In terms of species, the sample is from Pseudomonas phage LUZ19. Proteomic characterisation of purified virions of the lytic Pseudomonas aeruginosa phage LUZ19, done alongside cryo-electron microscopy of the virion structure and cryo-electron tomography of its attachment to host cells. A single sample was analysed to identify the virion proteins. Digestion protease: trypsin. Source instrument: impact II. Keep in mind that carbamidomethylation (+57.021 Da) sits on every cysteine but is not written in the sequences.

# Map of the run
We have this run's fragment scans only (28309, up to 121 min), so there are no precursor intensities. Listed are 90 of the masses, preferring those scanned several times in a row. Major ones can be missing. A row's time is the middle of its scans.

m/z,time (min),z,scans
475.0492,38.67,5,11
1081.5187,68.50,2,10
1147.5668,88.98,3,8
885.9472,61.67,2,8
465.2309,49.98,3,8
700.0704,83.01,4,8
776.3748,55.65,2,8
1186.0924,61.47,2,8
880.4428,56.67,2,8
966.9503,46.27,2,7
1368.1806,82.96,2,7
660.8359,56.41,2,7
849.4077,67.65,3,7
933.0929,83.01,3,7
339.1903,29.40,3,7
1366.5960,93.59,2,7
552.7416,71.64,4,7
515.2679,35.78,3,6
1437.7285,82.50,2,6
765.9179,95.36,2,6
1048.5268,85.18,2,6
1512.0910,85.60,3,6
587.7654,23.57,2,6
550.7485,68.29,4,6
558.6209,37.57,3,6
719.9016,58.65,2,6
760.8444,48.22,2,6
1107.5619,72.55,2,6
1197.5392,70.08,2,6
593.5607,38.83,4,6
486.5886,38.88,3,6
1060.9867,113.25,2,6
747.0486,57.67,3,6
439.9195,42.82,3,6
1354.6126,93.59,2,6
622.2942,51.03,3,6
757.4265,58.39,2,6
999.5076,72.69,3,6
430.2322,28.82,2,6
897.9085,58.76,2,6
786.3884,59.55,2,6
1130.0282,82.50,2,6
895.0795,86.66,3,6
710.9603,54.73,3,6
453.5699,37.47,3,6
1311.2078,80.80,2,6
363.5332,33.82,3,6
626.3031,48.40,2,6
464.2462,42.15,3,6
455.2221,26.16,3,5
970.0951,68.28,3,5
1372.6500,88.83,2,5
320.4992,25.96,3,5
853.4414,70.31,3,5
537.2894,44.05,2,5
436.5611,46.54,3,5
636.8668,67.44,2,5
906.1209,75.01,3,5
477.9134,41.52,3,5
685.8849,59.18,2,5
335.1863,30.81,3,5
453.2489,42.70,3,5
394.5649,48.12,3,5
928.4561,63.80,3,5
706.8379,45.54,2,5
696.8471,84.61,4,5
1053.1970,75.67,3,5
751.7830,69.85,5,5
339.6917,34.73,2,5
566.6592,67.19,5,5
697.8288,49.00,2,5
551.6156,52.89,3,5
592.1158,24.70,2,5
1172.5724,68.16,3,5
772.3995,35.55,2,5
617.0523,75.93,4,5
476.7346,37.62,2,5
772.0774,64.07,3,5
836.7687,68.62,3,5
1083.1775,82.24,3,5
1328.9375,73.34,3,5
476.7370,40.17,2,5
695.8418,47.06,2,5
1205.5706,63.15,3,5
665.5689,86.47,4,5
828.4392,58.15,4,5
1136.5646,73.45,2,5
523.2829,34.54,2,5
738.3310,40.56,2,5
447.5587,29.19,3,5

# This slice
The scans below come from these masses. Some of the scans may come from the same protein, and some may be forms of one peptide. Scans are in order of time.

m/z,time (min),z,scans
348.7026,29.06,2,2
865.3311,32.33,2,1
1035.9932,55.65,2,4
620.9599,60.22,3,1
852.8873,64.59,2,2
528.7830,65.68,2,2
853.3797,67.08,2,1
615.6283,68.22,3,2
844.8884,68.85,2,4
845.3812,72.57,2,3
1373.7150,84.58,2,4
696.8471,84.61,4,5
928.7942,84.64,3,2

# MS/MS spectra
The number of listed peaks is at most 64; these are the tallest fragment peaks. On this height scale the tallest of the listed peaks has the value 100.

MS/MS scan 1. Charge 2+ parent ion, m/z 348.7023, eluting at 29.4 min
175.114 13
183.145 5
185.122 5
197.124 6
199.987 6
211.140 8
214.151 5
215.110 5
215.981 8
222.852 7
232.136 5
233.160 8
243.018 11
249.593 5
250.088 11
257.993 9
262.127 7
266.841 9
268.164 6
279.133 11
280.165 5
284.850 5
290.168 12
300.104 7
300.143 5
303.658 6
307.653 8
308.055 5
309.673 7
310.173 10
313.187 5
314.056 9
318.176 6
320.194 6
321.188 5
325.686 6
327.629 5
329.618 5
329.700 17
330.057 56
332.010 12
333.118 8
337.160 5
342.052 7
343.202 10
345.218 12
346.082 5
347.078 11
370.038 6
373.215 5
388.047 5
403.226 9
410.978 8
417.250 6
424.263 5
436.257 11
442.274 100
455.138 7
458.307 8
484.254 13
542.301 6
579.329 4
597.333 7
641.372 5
Peaks accounted for: -
Peptide: none found

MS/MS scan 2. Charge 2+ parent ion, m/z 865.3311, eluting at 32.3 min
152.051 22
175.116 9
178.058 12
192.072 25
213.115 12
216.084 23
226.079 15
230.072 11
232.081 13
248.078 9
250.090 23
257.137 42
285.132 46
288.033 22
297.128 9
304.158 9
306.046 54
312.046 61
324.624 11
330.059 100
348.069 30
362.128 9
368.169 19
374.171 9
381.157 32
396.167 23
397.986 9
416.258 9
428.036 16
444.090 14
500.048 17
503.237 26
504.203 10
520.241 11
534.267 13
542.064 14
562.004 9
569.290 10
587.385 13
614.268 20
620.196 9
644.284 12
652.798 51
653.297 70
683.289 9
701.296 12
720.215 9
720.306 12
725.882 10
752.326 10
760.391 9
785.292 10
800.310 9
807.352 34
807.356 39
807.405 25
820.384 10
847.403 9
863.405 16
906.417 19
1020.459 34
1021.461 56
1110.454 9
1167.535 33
Peaks accounted for:
534.267,y4
620.196,b7
1110.454,y9
Peptide: DGGADGM(ox)SAECECNIK
Confidence in the match: 40%
Source protein: Desmoglein-1 (DSG1, Q02413, Homo sapiens), a common contaminant, if the peptide is right

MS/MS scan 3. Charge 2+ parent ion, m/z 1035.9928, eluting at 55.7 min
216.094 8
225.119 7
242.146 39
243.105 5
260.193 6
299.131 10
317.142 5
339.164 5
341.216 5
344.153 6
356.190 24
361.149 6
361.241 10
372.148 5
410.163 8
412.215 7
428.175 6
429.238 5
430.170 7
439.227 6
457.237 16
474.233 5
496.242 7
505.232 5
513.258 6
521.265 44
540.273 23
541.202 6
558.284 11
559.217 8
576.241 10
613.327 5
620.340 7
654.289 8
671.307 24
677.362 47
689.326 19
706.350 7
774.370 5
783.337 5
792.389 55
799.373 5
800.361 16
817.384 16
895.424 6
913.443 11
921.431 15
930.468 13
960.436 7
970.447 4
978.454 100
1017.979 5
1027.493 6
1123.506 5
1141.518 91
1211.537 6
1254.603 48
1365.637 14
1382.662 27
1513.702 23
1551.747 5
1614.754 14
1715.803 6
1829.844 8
Peaks accounted for:
242.146,b2
260.193,y2
299.131,internal NTT-H2O
317.142,internal NTT
339.164,b3-NH3
344.153,internal QNT
356.190,b3
361.241,y3
439.227,b4-H2O
457.237,b4
474.233,internal TMQL
521.265,y4
540.273,b5-H2O
558.284,b5
620.340,y5
671.307,b6-H2O
677.362,y6
689.326,b6
774.370,y7-H2O
792.389,y7
799.373,b7-H2O
800.361,b7-NH3
817.384,b7
913.443,b8-NH3
921.431,y8
930.468,b8
960.436,y9-H2O
970.447,y17-H2O²⁺
978.454,y9
1027.493,precursor-NH3²⁺
1123.506,y10-H2O
1141.518,y10
1254.603,y11
1365.637,y12-NH3
1382.662,y12
1513.702,y13
1614.754,y14
1715.803,y15
1829.844,y16
Peptide: LQNTTMQLYGEN(deam)GVCTLK
Confidence in the match: 99%
Source protein: Phage particle protein (gp38, A9J7C7)

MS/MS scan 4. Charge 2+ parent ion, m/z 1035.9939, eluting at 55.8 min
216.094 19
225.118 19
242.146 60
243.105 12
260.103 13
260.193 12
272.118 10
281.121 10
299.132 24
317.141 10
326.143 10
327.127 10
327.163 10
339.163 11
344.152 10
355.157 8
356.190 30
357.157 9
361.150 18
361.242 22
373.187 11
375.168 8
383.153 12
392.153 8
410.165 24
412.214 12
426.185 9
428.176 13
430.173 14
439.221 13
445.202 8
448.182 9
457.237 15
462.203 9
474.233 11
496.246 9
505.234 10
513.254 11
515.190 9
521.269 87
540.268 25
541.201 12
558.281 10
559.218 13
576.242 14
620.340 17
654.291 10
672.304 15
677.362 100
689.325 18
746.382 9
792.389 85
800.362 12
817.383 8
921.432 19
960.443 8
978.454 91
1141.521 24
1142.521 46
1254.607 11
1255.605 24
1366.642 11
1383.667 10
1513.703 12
Same precursor as scan 3 and at about the same time. The peaks in common include scan 3's y5, y6, y7, y8, y9, y10, y11 and y13.
Peaks accounted for:
242.146,b2
260.103,internal MQ
260.193,y2
326.143,internal QNT-H2O
339.163,b3-NH3
344.152,internal QNT
356.190,b3
357.157,internal CTL-H2O
361.150,internal TMQ
361.242,y3
373.187,internal MQL
375.168,internal CTL
439.221,b4-H2O
445.202,internal QNTT
448.182,internal NTTM
457.237,b4
462.203,internal TTMQ
474.233,internal TMQL
521.269,y4
540.268,b5-H2O
558.281,b5
620.340,y5
672.304,b6-NH3
677.362,y6
689.325,b6
792.389,y7
800.362,b7-NH3
817.383,b7
921.432,y8
960.443,y9-H2O
978.454,y9
1141.521,y10
1254.607,y11
1513.703,y13
Peptide: LQNTTMQLYGEN(deam)GVCTLK
Confidence in the match: 99%
Source protein: Phage particle protein (gp38, A9J7C7)

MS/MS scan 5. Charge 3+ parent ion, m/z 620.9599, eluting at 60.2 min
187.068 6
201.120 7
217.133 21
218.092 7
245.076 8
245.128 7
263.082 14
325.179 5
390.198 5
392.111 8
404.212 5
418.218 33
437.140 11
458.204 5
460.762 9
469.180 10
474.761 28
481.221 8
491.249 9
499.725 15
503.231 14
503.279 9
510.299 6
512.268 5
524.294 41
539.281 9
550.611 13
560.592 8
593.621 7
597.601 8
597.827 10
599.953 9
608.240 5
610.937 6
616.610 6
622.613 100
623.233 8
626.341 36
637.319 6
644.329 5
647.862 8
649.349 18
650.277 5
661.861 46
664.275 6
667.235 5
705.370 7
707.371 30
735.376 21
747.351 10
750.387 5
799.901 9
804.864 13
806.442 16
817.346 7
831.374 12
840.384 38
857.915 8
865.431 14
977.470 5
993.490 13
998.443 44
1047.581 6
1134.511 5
Peaks accounted for:
245.076,y2-H2O
325.179,b6²⁺
392.111,internal M(ox)ED
418.218,b7²⁺
474.761,b8²⁺
524.294,b9²⁺
597.827,b10²⁺
626.341,b11²⁺
649.349,b6
661.861,b12²⁺
735.376,b13²⁺
799.901,b14²⁺
1047.581,b9
Peptide: RLGANHWIVFGAM(ox)EDE
Confidence in the match: 99%
Source protein: Phage particle protein (gp38, A9J7C7)

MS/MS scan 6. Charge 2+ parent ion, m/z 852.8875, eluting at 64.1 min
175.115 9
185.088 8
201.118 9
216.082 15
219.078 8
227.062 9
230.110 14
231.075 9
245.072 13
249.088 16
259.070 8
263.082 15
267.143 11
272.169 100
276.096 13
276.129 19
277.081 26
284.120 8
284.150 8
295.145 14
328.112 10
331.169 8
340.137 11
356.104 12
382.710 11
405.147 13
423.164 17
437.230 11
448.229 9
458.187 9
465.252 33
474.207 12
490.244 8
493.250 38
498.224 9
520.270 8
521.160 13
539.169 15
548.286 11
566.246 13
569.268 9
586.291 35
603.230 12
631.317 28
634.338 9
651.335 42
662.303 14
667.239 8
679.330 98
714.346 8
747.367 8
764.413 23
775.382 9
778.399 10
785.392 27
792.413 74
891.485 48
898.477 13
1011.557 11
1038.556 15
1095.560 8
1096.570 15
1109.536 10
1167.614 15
Against scan 5, the neutral mass is about 156.10 Da lighter. Shifted by that mass, divided by the ion's charge: scan 5's b6 to 493.250 (b5 here), b9 to 891.485 (b8 here), b11²⁺ to 548.286 (b10²⁺ here).
Peaks accounted for:
245.072,y2-H2O
263.082,y2
437.230,internal HWI
493.250,b5
521.160,y4-H2O
539.169,y4
548.286,b10²⁺
651.335,a6
662.303,b6-NH3
679.330,b6
775.382,b7-NH3
792.413,b7
891.485,b8
1038.556,b9
1095.560,b10
Peptide: LGANHWIVFGAM(ox)EDE
Confidence in the match: 99%
Source protein: Phage particle protein (gp38, A9J7C7)

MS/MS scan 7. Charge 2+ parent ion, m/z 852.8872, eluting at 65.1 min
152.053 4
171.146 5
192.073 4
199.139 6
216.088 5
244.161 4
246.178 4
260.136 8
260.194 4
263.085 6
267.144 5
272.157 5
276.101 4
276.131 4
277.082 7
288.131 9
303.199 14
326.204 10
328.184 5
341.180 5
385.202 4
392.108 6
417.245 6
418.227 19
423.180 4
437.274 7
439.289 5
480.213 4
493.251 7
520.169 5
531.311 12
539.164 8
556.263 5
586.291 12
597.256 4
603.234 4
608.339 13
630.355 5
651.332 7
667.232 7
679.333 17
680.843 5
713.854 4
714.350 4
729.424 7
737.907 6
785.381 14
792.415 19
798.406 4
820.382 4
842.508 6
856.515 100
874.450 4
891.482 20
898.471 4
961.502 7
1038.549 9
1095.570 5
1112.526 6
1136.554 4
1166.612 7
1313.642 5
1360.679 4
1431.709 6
The same precursor as scan 6. Recurring here: that scan's b5, b6, b7, b8, b9, b10, y2 and y4.
Peaks accounted for:
263.085,y2
276.101,internal GAM(ox)
392.108,internal M(ox)ED
493.251,b5
539.164,y4
651.332,a6
679.333,b6
792.415,b7
874.450,b8-NH3
891.482,b8
1038.549,b9
1095.570,b10
1166.612,b11
1313.642,b12
Peptide: LGANHWIVFGAM(ox)EDE
Confidence in the match: 99%
Source protein: Phage particle protein (gp38, A9J7C7)

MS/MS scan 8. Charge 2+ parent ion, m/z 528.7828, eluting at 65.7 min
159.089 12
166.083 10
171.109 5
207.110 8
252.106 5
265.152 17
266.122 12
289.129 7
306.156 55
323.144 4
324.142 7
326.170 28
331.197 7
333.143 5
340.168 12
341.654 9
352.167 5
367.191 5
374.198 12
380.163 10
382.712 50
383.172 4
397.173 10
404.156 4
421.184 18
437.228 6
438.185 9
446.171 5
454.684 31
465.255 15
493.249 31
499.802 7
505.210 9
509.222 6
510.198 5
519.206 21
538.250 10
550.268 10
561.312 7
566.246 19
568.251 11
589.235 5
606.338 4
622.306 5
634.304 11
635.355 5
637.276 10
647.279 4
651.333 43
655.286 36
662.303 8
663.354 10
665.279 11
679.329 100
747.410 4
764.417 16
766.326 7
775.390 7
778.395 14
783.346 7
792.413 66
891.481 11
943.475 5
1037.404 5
Relative to scan 7, the neutral mass is about 648.21 Da lighter. Recurring here: scan 7's b5, b6, b7 and b8.
Peaks accounted for:
159.089,imm(W)
166.083,y1
265.152,y2
323.144,internal ANH
340.168,b6²⁺
380.163,internal GANH
437.228,internal HWI
438.185,internal NHW
465.255,a5
493.249,b5
509.222,internal ANHW
651.333,a6
662.303,b6-NH3
679.329,b6
764.417,a7
775.390,b7-NH3
792.413,b7
891.481,b8
943.475,y8
Peptide: LGANHWIVF
Confidence in the match: 98%
Source protein: Phage particle protein (gp38, A9J7C7)

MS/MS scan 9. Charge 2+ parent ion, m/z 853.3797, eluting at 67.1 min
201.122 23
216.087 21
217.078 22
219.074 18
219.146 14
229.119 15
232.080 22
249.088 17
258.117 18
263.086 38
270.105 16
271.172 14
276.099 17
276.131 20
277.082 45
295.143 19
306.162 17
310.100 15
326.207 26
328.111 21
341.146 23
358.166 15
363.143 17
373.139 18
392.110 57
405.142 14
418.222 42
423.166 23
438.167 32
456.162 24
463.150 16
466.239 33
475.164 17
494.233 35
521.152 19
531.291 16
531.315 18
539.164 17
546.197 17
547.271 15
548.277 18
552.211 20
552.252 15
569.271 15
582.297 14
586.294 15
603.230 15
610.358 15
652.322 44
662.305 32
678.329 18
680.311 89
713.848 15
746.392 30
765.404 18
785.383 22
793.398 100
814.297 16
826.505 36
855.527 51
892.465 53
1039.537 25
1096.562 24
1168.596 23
Relative to scan 6, this peptide measures about 0.98 Da heavier. Recurring here: scan 6's y2 and y4. Moved by the same mass: that scan's b5 to 494.233, b6 to 680.311, b7 to 793.398, b8 to 892.465, b9 to 1039.537.
Peaks accounted for:
263.086,y2
276.099,internal GAM(ox)
276.131,internal FGA
392.110,internal M(ox)ED
405.142,internal GAM(ox)E
423.166,internal FGAM(ox)
463.150,internal AM(ox)ED
466.239,a5
475.164,y4-CH4SO
494.233,b5
521.152,y4-H2O
539.164,y4
552.252,internal N(deam)HWI
652.322,a6
662.305,b6-H2O
680.311,b6
765.404,a7
793.398,b7
814.297,y7
892.465,b8
1039.537,b9
1096.562,b10
Peptide: LGAN(deam)HWIVFGAM(ox)EDE
Confidence in the match: 90%
Source protein: Phage particle protein (gp38, A9J7C7)

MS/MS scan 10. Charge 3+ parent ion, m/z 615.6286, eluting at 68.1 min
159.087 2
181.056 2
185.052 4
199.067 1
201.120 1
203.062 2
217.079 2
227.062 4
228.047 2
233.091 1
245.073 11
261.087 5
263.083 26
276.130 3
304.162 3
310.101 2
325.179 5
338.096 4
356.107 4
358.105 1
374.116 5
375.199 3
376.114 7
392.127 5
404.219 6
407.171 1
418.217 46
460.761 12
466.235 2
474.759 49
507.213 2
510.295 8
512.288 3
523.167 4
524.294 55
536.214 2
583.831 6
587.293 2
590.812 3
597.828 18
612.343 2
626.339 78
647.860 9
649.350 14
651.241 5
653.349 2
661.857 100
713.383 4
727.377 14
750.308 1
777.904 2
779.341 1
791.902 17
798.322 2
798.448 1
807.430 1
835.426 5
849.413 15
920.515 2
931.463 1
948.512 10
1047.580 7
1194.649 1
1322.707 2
Compared with scan 5, the neutral mass is about 15.99 Da lighter. The peaks in common include scan 5's b6²⁺, b7²⁺, b8²⁺, b9, b9²⁺, b10²⁺, b11²⁺ and b12²⁺. Moved by the same mass, divided by the ion's charge: scan 5's b13²⁺ to 727.377, b14²⁺ to 791.902.
Peaks accounted for:
245.073,y2-H2O
261.087,internal ME
263.083,y2
304.162,internal VFG
325.179,b6²⁺
358.105,internal MED-H2O
374.116,y3-H2O
375.199,internal VFGA
376.114,internal MED
392.127,y3
407.171,internal FGAM
418.217,b7²⁺
474.759,b8²⁺
512.288,b5
523.167,y4
524.294,b9²⁺
597.828,b10²⁺
626.339,b11²⁺
649.350,b6
653.349,b12-NH3²⁺
661.857,b12²⁺
727.377,b13²⁺
779.341,y14-H2O²⁺
791.902,b14²⁺
807.430,a7
835.426,b7
849.413,b15²⁺
920.515,a8
948.512,b8
1047.580,b9
1194.649,b10
1322.707,b12
Peptide: RLGANHWIVFGAMEDE
Confidence in the match: 99%
Source protein: Phage particle protein (gp38, A9J7C7)

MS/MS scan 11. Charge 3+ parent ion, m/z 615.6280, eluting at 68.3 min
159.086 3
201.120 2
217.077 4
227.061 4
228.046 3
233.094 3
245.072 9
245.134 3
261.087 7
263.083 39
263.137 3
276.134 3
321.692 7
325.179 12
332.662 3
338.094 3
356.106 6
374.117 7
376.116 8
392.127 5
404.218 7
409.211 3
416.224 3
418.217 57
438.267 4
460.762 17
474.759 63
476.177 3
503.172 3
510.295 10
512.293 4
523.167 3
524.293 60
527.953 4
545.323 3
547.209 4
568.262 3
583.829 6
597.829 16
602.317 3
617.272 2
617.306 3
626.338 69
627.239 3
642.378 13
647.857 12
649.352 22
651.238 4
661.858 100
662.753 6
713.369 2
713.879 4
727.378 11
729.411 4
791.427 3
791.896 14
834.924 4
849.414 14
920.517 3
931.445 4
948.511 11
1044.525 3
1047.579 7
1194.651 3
The same precursor as scan 10 and at about the same time. The peaks in common include that scan's b11²⁺, b12²⁺, b13²⁺, b14²⁺, b15²⁺, y2, y3 and y4.
Peaks accounted for:
233.094,internal ME-CO
245.072,y2-H2O
261.087,internal ME
263.083,y2
276.134,internal FGA
325.179,b6²⁺
374.117,y3-H2O
376.116,internal MED
392.127,y3
409.211,b7-H2O²⁺
418.217,b7²⁺
474.759,b8²⁺
512.293,b5
523.167,y4
524.293,b9²⁺
597.829,b10²⁺
626.338,b11²⁺
649.352,b6
661.858,b12²⁺
727.378,b13²⁺
791.896,b14²⁺
849.414,b15²⁺
920.517,a8
948.511,b8
1047.579,b9
1194.651,b10
Peptide: RLGANHWIVFGAMEDE
Confidence in the match: 99%
Source protein: Phage particle protein (gp38, A9J7C7)

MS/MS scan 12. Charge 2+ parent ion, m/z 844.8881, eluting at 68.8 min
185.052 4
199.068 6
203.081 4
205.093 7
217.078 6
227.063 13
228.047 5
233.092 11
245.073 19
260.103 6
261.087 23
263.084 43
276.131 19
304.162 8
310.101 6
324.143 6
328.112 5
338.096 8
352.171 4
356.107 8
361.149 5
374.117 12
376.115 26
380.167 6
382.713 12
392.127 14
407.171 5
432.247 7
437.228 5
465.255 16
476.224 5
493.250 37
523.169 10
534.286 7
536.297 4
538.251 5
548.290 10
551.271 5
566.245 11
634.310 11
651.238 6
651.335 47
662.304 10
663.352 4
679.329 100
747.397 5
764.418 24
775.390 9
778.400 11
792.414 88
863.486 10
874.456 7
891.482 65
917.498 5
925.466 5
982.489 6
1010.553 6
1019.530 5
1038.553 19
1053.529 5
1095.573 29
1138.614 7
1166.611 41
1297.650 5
Compared with scan 7, the neutral mass is about 16.00 Da lighter. The peaks in common include scan 7's b5, b6, b7, b8, b9, b10, b11 and y2. Moved by the same mass: that scan's b12 to 1297.650, y4 to 523.169.
Peaks accounted for:
245.073,y2-H2O
263.084,y2
276.131,internal FGA
324.143,internal HW
374.117,y3-H2O
376.115,internal MED
380.167,internal GANH
392.127,y3
407.171,internal FGAM
437.228,internal HWI
465.255,a5
476.224,b5-NH3
493.250,b5
523.169,y4
536.297,internal HWIV
548.290,b10²⁺
551.271,internal NHWI
651.335,a6
662.304,b6-NH3
679.329,b6
764.418,a7
775.390,b7-NH3
792.414,b7
863.486,a8
874.456,b8-NH3
891.482,b8
1010.553,a9
1038.553,b9
1095.573,b10
1138.614,a11
1166.611,b11
1297.650,b12
Peptide: LGANHWIVFGAMEDE
Confidence in the match: 99%
Source protein: Phage particle protein (gp38, A9J7C7)

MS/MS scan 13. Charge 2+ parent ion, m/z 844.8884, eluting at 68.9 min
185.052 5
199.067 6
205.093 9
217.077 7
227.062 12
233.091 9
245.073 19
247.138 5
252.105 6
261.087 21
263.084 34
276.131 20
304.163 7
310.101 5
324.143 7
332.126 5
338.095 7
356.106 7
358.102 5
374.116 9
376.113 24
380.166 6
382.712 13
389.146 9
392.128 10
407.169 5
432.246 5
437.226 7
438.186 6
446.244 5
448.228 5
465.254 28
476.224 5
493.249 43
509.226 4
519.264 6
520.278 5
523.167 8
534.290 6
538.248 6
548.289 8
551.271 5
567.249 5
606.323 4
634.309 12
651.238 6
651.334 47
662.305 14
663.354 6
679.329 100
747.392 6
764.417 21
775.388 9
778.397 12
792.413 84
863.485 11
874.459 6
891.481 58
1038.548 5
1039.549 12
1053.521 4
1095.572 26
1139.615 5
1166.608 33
Same precursor as scan 12 and at about the same time. The peaks in common include that scan's b8, b9, b10, b10²⁺, b11, y2, y3 and y4.
Peaks accounted for:
245.073,y2-H2O
263.084,y2
304.163,internal VFG
324.143,internal HW
332.126,internal AME
374.116,y3-H2O
376.113,internal MED
380.166,internal GANH
389.146,internal GAME
392.128,y3
437.226,internal HWI
438.186,internal NHW
446.244,b8²⁺
465.254,a5
476.224,b5-NH3
493.249,b5
509.226,internal ANHW
523.167,y4
548.289,b10²⁺
551.271,internal NHWI
651.334,a6
662.305,b6-NH3
679.329,b6
764.417,a7
775.388,b7-NH3
792.413,b7
863.485,a8
874.459,b8-NH3
891.481,b8
1038.548,b9
1095.572,b10
1166.608,b11
Peptide: LGANHWIVFGAMEDE
Confidence in the match: 99%
Source protein: Phage particle protein (gp38, A9J7C7)

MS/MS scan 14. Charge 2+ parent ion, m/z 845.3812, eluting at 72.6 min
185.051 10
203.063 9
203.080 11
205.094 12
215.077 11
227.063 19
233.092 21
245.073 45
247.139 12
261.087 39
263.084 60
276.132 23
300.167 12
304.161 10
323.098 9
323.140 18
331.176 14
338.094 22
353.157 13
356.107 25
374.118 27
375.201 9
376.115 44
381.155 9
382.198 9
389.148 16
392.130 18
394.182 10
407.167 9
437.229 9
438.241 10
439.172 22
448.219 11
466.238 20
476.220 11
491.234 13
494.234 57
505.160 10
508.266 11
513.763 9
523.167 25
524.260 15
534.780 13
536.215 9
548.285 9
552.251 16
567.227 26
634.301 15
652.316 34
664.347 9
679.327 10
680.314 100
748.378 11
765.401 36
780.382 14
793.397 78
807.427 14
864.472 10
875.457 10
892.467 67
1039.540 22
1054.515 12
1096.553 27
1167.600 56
Relative to scan 13, the neutral mass is about 0.99 Da heavier. The peaks in common include scan 13's y2, y3 and y4. Moved by the same mass: scan 13's b5 to 494.234, b6 to 680.314, b7 to 793.397, b8 to 892.467, b9 to 1039.540.
Peaks accounted for:
245.073,y2-H2O
263.084,y2
276.132,internal FGA
374.118,y3-H2O
375.201,internal VFGA
376.115,internal MED
389.148,internal GAME
392.130,y3
437.229,internal HWI
439.172,internal N(deam)HW
466.238,a5
476.220,b5-H2O
494.234,b5
505.160,y4-H2O
523.167,y4
552.251,internal N(deam)HWI
652.316,a6
680.314,b6
765.401,a7
793.397,b7
864.472,a8
892.467,b8
1039.540,b9
1096.553,b10
1167.600,b11
Peptide: LGAN(deam)HWIVFGAMEDE
Confidence in the match: 90%
Source protein: Phage particle protein (gp38, A9J7C7)

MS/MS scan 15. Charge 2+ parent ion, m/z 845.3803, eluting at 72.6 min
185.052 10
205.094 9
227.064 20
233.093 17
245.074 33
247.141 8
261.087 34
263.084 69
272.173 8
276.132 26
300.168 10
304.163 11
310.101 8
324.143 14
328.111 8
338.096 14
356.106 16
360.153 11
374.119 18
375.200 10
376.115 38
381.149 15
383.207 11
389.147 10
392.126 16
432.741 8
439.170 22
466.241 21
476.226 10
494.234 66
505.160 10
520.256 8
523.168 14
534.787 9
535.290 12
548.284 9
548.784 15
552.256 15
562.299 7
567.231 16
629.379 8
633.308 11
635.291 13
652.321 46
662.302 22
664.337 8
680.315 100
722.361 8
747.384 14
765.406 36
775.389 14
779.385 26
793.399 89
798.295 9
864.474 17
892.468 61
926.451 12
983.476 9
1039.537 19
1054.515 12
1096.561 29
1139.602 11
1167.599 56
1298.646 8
Same precursor as scan 14 and at about the same time. Shared peaks include scan 14's b7, b8, b9, b10, b11, y2, y3 and y4.
Peaks accounted for:
245.074,y2-H2O
263.084,y2
276.132,internal FGA
304.163,internal VFG
324.143,internal HW
374.119,y3-H2O
375.200,internal VFGA
376.115,internal MED
381.149,internal GAN(deam)H
389.147,internal GAME
392.126,y3
439.170,internal N(deam)HW
466.241,a5
476.226,b5-H2O
494.234,b5
505.160,y4-H2O
523.168,y4
548.784,b10²⁺
552.256,internal N(deam)HWI
652.321,a6
662.302,b6-H2O
680.315,b6
765.406,a7
775.389,b7-H2O
793.399,b7
798.295,y7
864.474,a8
892.468,b8
1039.537,b9
1096.561,b10
1139.602,a11
1167.599,b11
1298.646,b12
Peptide: LGAN(deam)HWIVFGAMEDE
Confidence in the match: 95%
Source protein: Phage particle protein (gp38, A9J7C7)

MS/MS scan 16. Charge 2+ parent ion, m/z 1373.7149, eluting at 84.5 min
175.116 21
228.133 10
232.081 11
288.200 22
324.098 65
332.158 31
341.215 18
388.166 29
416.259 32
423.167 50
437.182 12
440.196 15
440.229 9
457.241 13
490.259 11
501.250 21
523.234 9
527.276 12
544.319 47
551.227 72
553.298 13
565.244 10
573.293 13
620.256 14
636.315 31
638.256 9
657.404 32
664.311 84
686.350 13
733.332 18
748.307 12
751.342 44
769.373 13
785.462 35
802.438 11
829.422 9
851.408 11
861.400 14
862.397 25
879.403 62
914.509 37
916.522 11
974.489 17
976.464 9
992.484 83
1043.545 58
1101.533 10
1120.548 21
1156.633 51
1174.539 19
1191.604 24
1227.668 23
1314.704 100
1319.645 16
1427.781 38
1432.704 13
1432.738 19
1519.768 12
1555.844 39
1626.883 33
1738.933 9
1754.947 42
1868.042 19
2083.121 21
Peaks accounted for:
175.116,y1
228.133,internal VQ
288.200,y2
324.098,b2
388.166,internal CVQ
416.259,y3
423.167,b3
457.241,internal QLSQ
501.250,internal CVQL
523.234,a4
544.319,y4
551.227,b4
636.315,a5
657.404,y5
664.311,b5
733.332,b6-H2O
751.342,b6
785.462,y6
851.408,a7
861.400,b7-H2O
879.403,b7
914.509,y7
974.489,b8-H2O
992.484,b8
1043.545,y8
1120.548,b9
1156.633,y9
1174.539,b10-NH3
1227.668,y10
1314.704,y11
1319.645,b11
1427.781,y12
1432.738,b12
1519.768,b13
1555.844,y13
1626.883,y14
1754.947,y15
1868.042,y16
2083.121,y18
Peptide: YCVQLSQIQAQISALEEQLQQIR
Confidence in the match: 99%
Source protein: Keratin, type I cytoskeletal 10 (KRT10, P13645, Homo sapiens) (or a close relative), a common contaminant

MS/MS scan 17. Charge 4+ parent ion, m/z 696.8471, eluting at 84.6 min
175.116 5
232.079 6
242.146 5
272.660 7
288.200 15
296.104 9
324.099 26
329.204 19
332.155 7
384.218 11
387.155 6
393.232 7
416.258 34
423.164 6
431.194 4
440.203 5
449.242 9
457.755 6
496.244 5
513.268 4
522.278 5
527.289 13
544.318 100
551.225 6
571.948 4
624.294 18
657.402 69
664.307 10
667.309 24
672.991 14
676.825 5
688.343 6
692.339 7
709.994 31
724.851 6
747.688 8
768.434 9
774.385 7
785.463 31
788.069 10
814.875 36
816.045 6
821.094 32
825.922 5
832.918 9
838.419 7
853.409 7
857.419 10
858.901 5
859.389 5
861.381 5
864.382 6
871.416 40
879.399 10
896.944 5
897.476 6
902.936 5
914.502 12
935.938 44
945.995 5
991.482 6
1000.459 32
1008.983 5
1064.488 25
Relative to scan 16, the neutral mass is about 37.94 Da heavier. Shared peaks include scan 16's b7, y1, y2, y3, y4, y5, y6 and y7.
Peaks accounted for:
175.116,y1
242.146,internal QL
272.660,y4²⁺
288.200,y2
296.104,a2
324.099,b2
329.204,y5²⁺
393.232,y6²⁺
416.258,y3
423.164,b3
449.242,y7-NH3²⁺
457.755,y7²⁺
527.289,y4-NH3
544.318,y4
551.225,b4
624.294,y10-H2O²⁺
657.402,y5
664.307,b5
676.825,y11²⁺
692.339,precursor-H2O⁴⁺
724.851,y12-NH3²⁺
768.434,y6-NH3
785.463,y6
832.918,y14²⁺
861.381,b7-H2O
879.399,b7
896.944,y15²⁺
897.476,y7-NH3
914.502,y7
1064.488,y8-NH3
Peptide: YCVQLSQIQAQISALEEQLQQIR and a potassium ion in place of a proton (+37.956 Da), position not fixed by the fragments
Confidence in the match: 90%
Source protein: Keratin, type I cytoskeletal 10 (KRT10, P13645, Homo sapiens) (or a close relative), a common contaminant

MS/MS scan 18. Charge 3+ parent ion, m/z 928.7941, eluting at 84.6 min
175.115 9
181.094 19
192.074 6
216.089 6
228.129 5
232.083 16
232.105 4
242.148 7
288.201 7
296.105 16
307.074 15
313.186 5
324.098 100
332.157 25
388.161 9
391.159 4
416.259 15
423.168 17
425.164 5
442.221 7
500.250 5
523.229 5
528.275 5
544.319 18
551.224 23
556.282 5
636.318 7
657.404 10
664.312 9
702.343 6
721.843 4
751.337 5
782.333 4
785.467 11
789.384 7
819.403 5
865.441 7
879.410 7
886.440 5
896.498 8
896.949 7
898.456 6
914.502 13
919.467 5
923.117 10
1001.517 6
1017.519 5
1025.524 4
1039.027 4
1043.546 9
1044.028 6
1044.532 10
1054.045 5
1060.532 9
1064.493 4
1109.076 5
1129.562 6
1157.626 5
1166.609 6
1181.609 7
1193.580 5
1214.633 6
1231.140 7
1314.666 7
The same neutral mass as scan 17, at another charge and at about the same time. Recurring here: that scan's b7, y2, y3, y4, y5, y6, y7 and y15²⁺.
Peaks accounted for:
242.148,internal QL
288.201,y2
296.105,a2
313.186,internal IQA
324.098,b2
388.161,internal CVQ
416.259,y3
423.168,b3
523.229,a4
544.319,y4
551.224,b4
636.318,a5
657.404,y5
664.312,b5
751.337,b6
785.467,y6
879.410,b7
896.498,y7-H2O
896.949,y15²⁺
914.502,y7
923.117,precursor-NH3³⁺
1017.519,y17²⁺
1109.076,y19-NH3²⁺
1181.609,y20²⁺
1231.140,y21²⁺
Peptide: YCVQLSQIQAQISALEEQLQQIR with a potassium ion in place of a proton (+37.956 Da) (unlocalised)
Confidence in the match: 90%
Source protein: Keratin, type I cytoskeletal 10 (KRT10, P13645, Homo sapiens) (or a close relative), a common contaminant

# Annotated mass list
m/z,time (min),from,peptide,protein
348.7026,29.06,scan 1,not assigned,-
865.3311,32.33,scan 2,DGGADGM(ox)SAECECNIK (only a guess),"DSG1 of Homo sapiens, a contaminant, if the peptide is right"
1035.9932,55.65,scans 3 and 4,LQNTTMQLYGEN(deam)GVCTLK,gp38
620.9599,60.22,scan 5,RLGANHWIVFGAM(ox)EDE,gp38
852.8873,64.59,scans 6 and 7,LGANHWIVFGAM(ox)EDE,gp38
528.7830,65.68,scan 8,LGANHWIVF,gp38
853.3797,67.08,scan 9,LGAN(deam)HWIVFGAM(ox)EDE,gp38
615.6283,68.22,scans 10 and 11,RLGANHWIVFGAMEDE,gp38
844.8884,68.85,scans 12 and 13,LGANHWIVFGAMEDE,gp38
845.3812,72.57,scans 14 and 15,LGAN(deam)HWIVFGAMEDE,gp38
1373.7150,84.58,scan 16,YCVQLSQIQAQISALEEQLQQIR,"KRT10 of Homo sapiens (or a close relative), a contaminant"
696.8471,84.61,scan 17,YCVQLSQIQAQISALEEQLQQIR + a potassium ion in place of a proton (+37.956 Da) (site open),"KRT10 of Homo sapiens (or a close relative), a contaminant"
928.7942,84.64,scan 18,YCVQLSQIQAQISALEEQLQQIR + a potassium ion in place of a proton (+37.956 Da) (site open),"KRT10 of Homo sapiens (or a close relative), a contaminant"

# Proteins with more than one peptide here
- Scans 3, 4, 5, 6, 7, 8, 9, 10, 11, 12, 13, 14 and 15: 4 peptides of Phage particle protein (gp38, A9J7C7). These scans cover residues 218-251 of its 251 residues.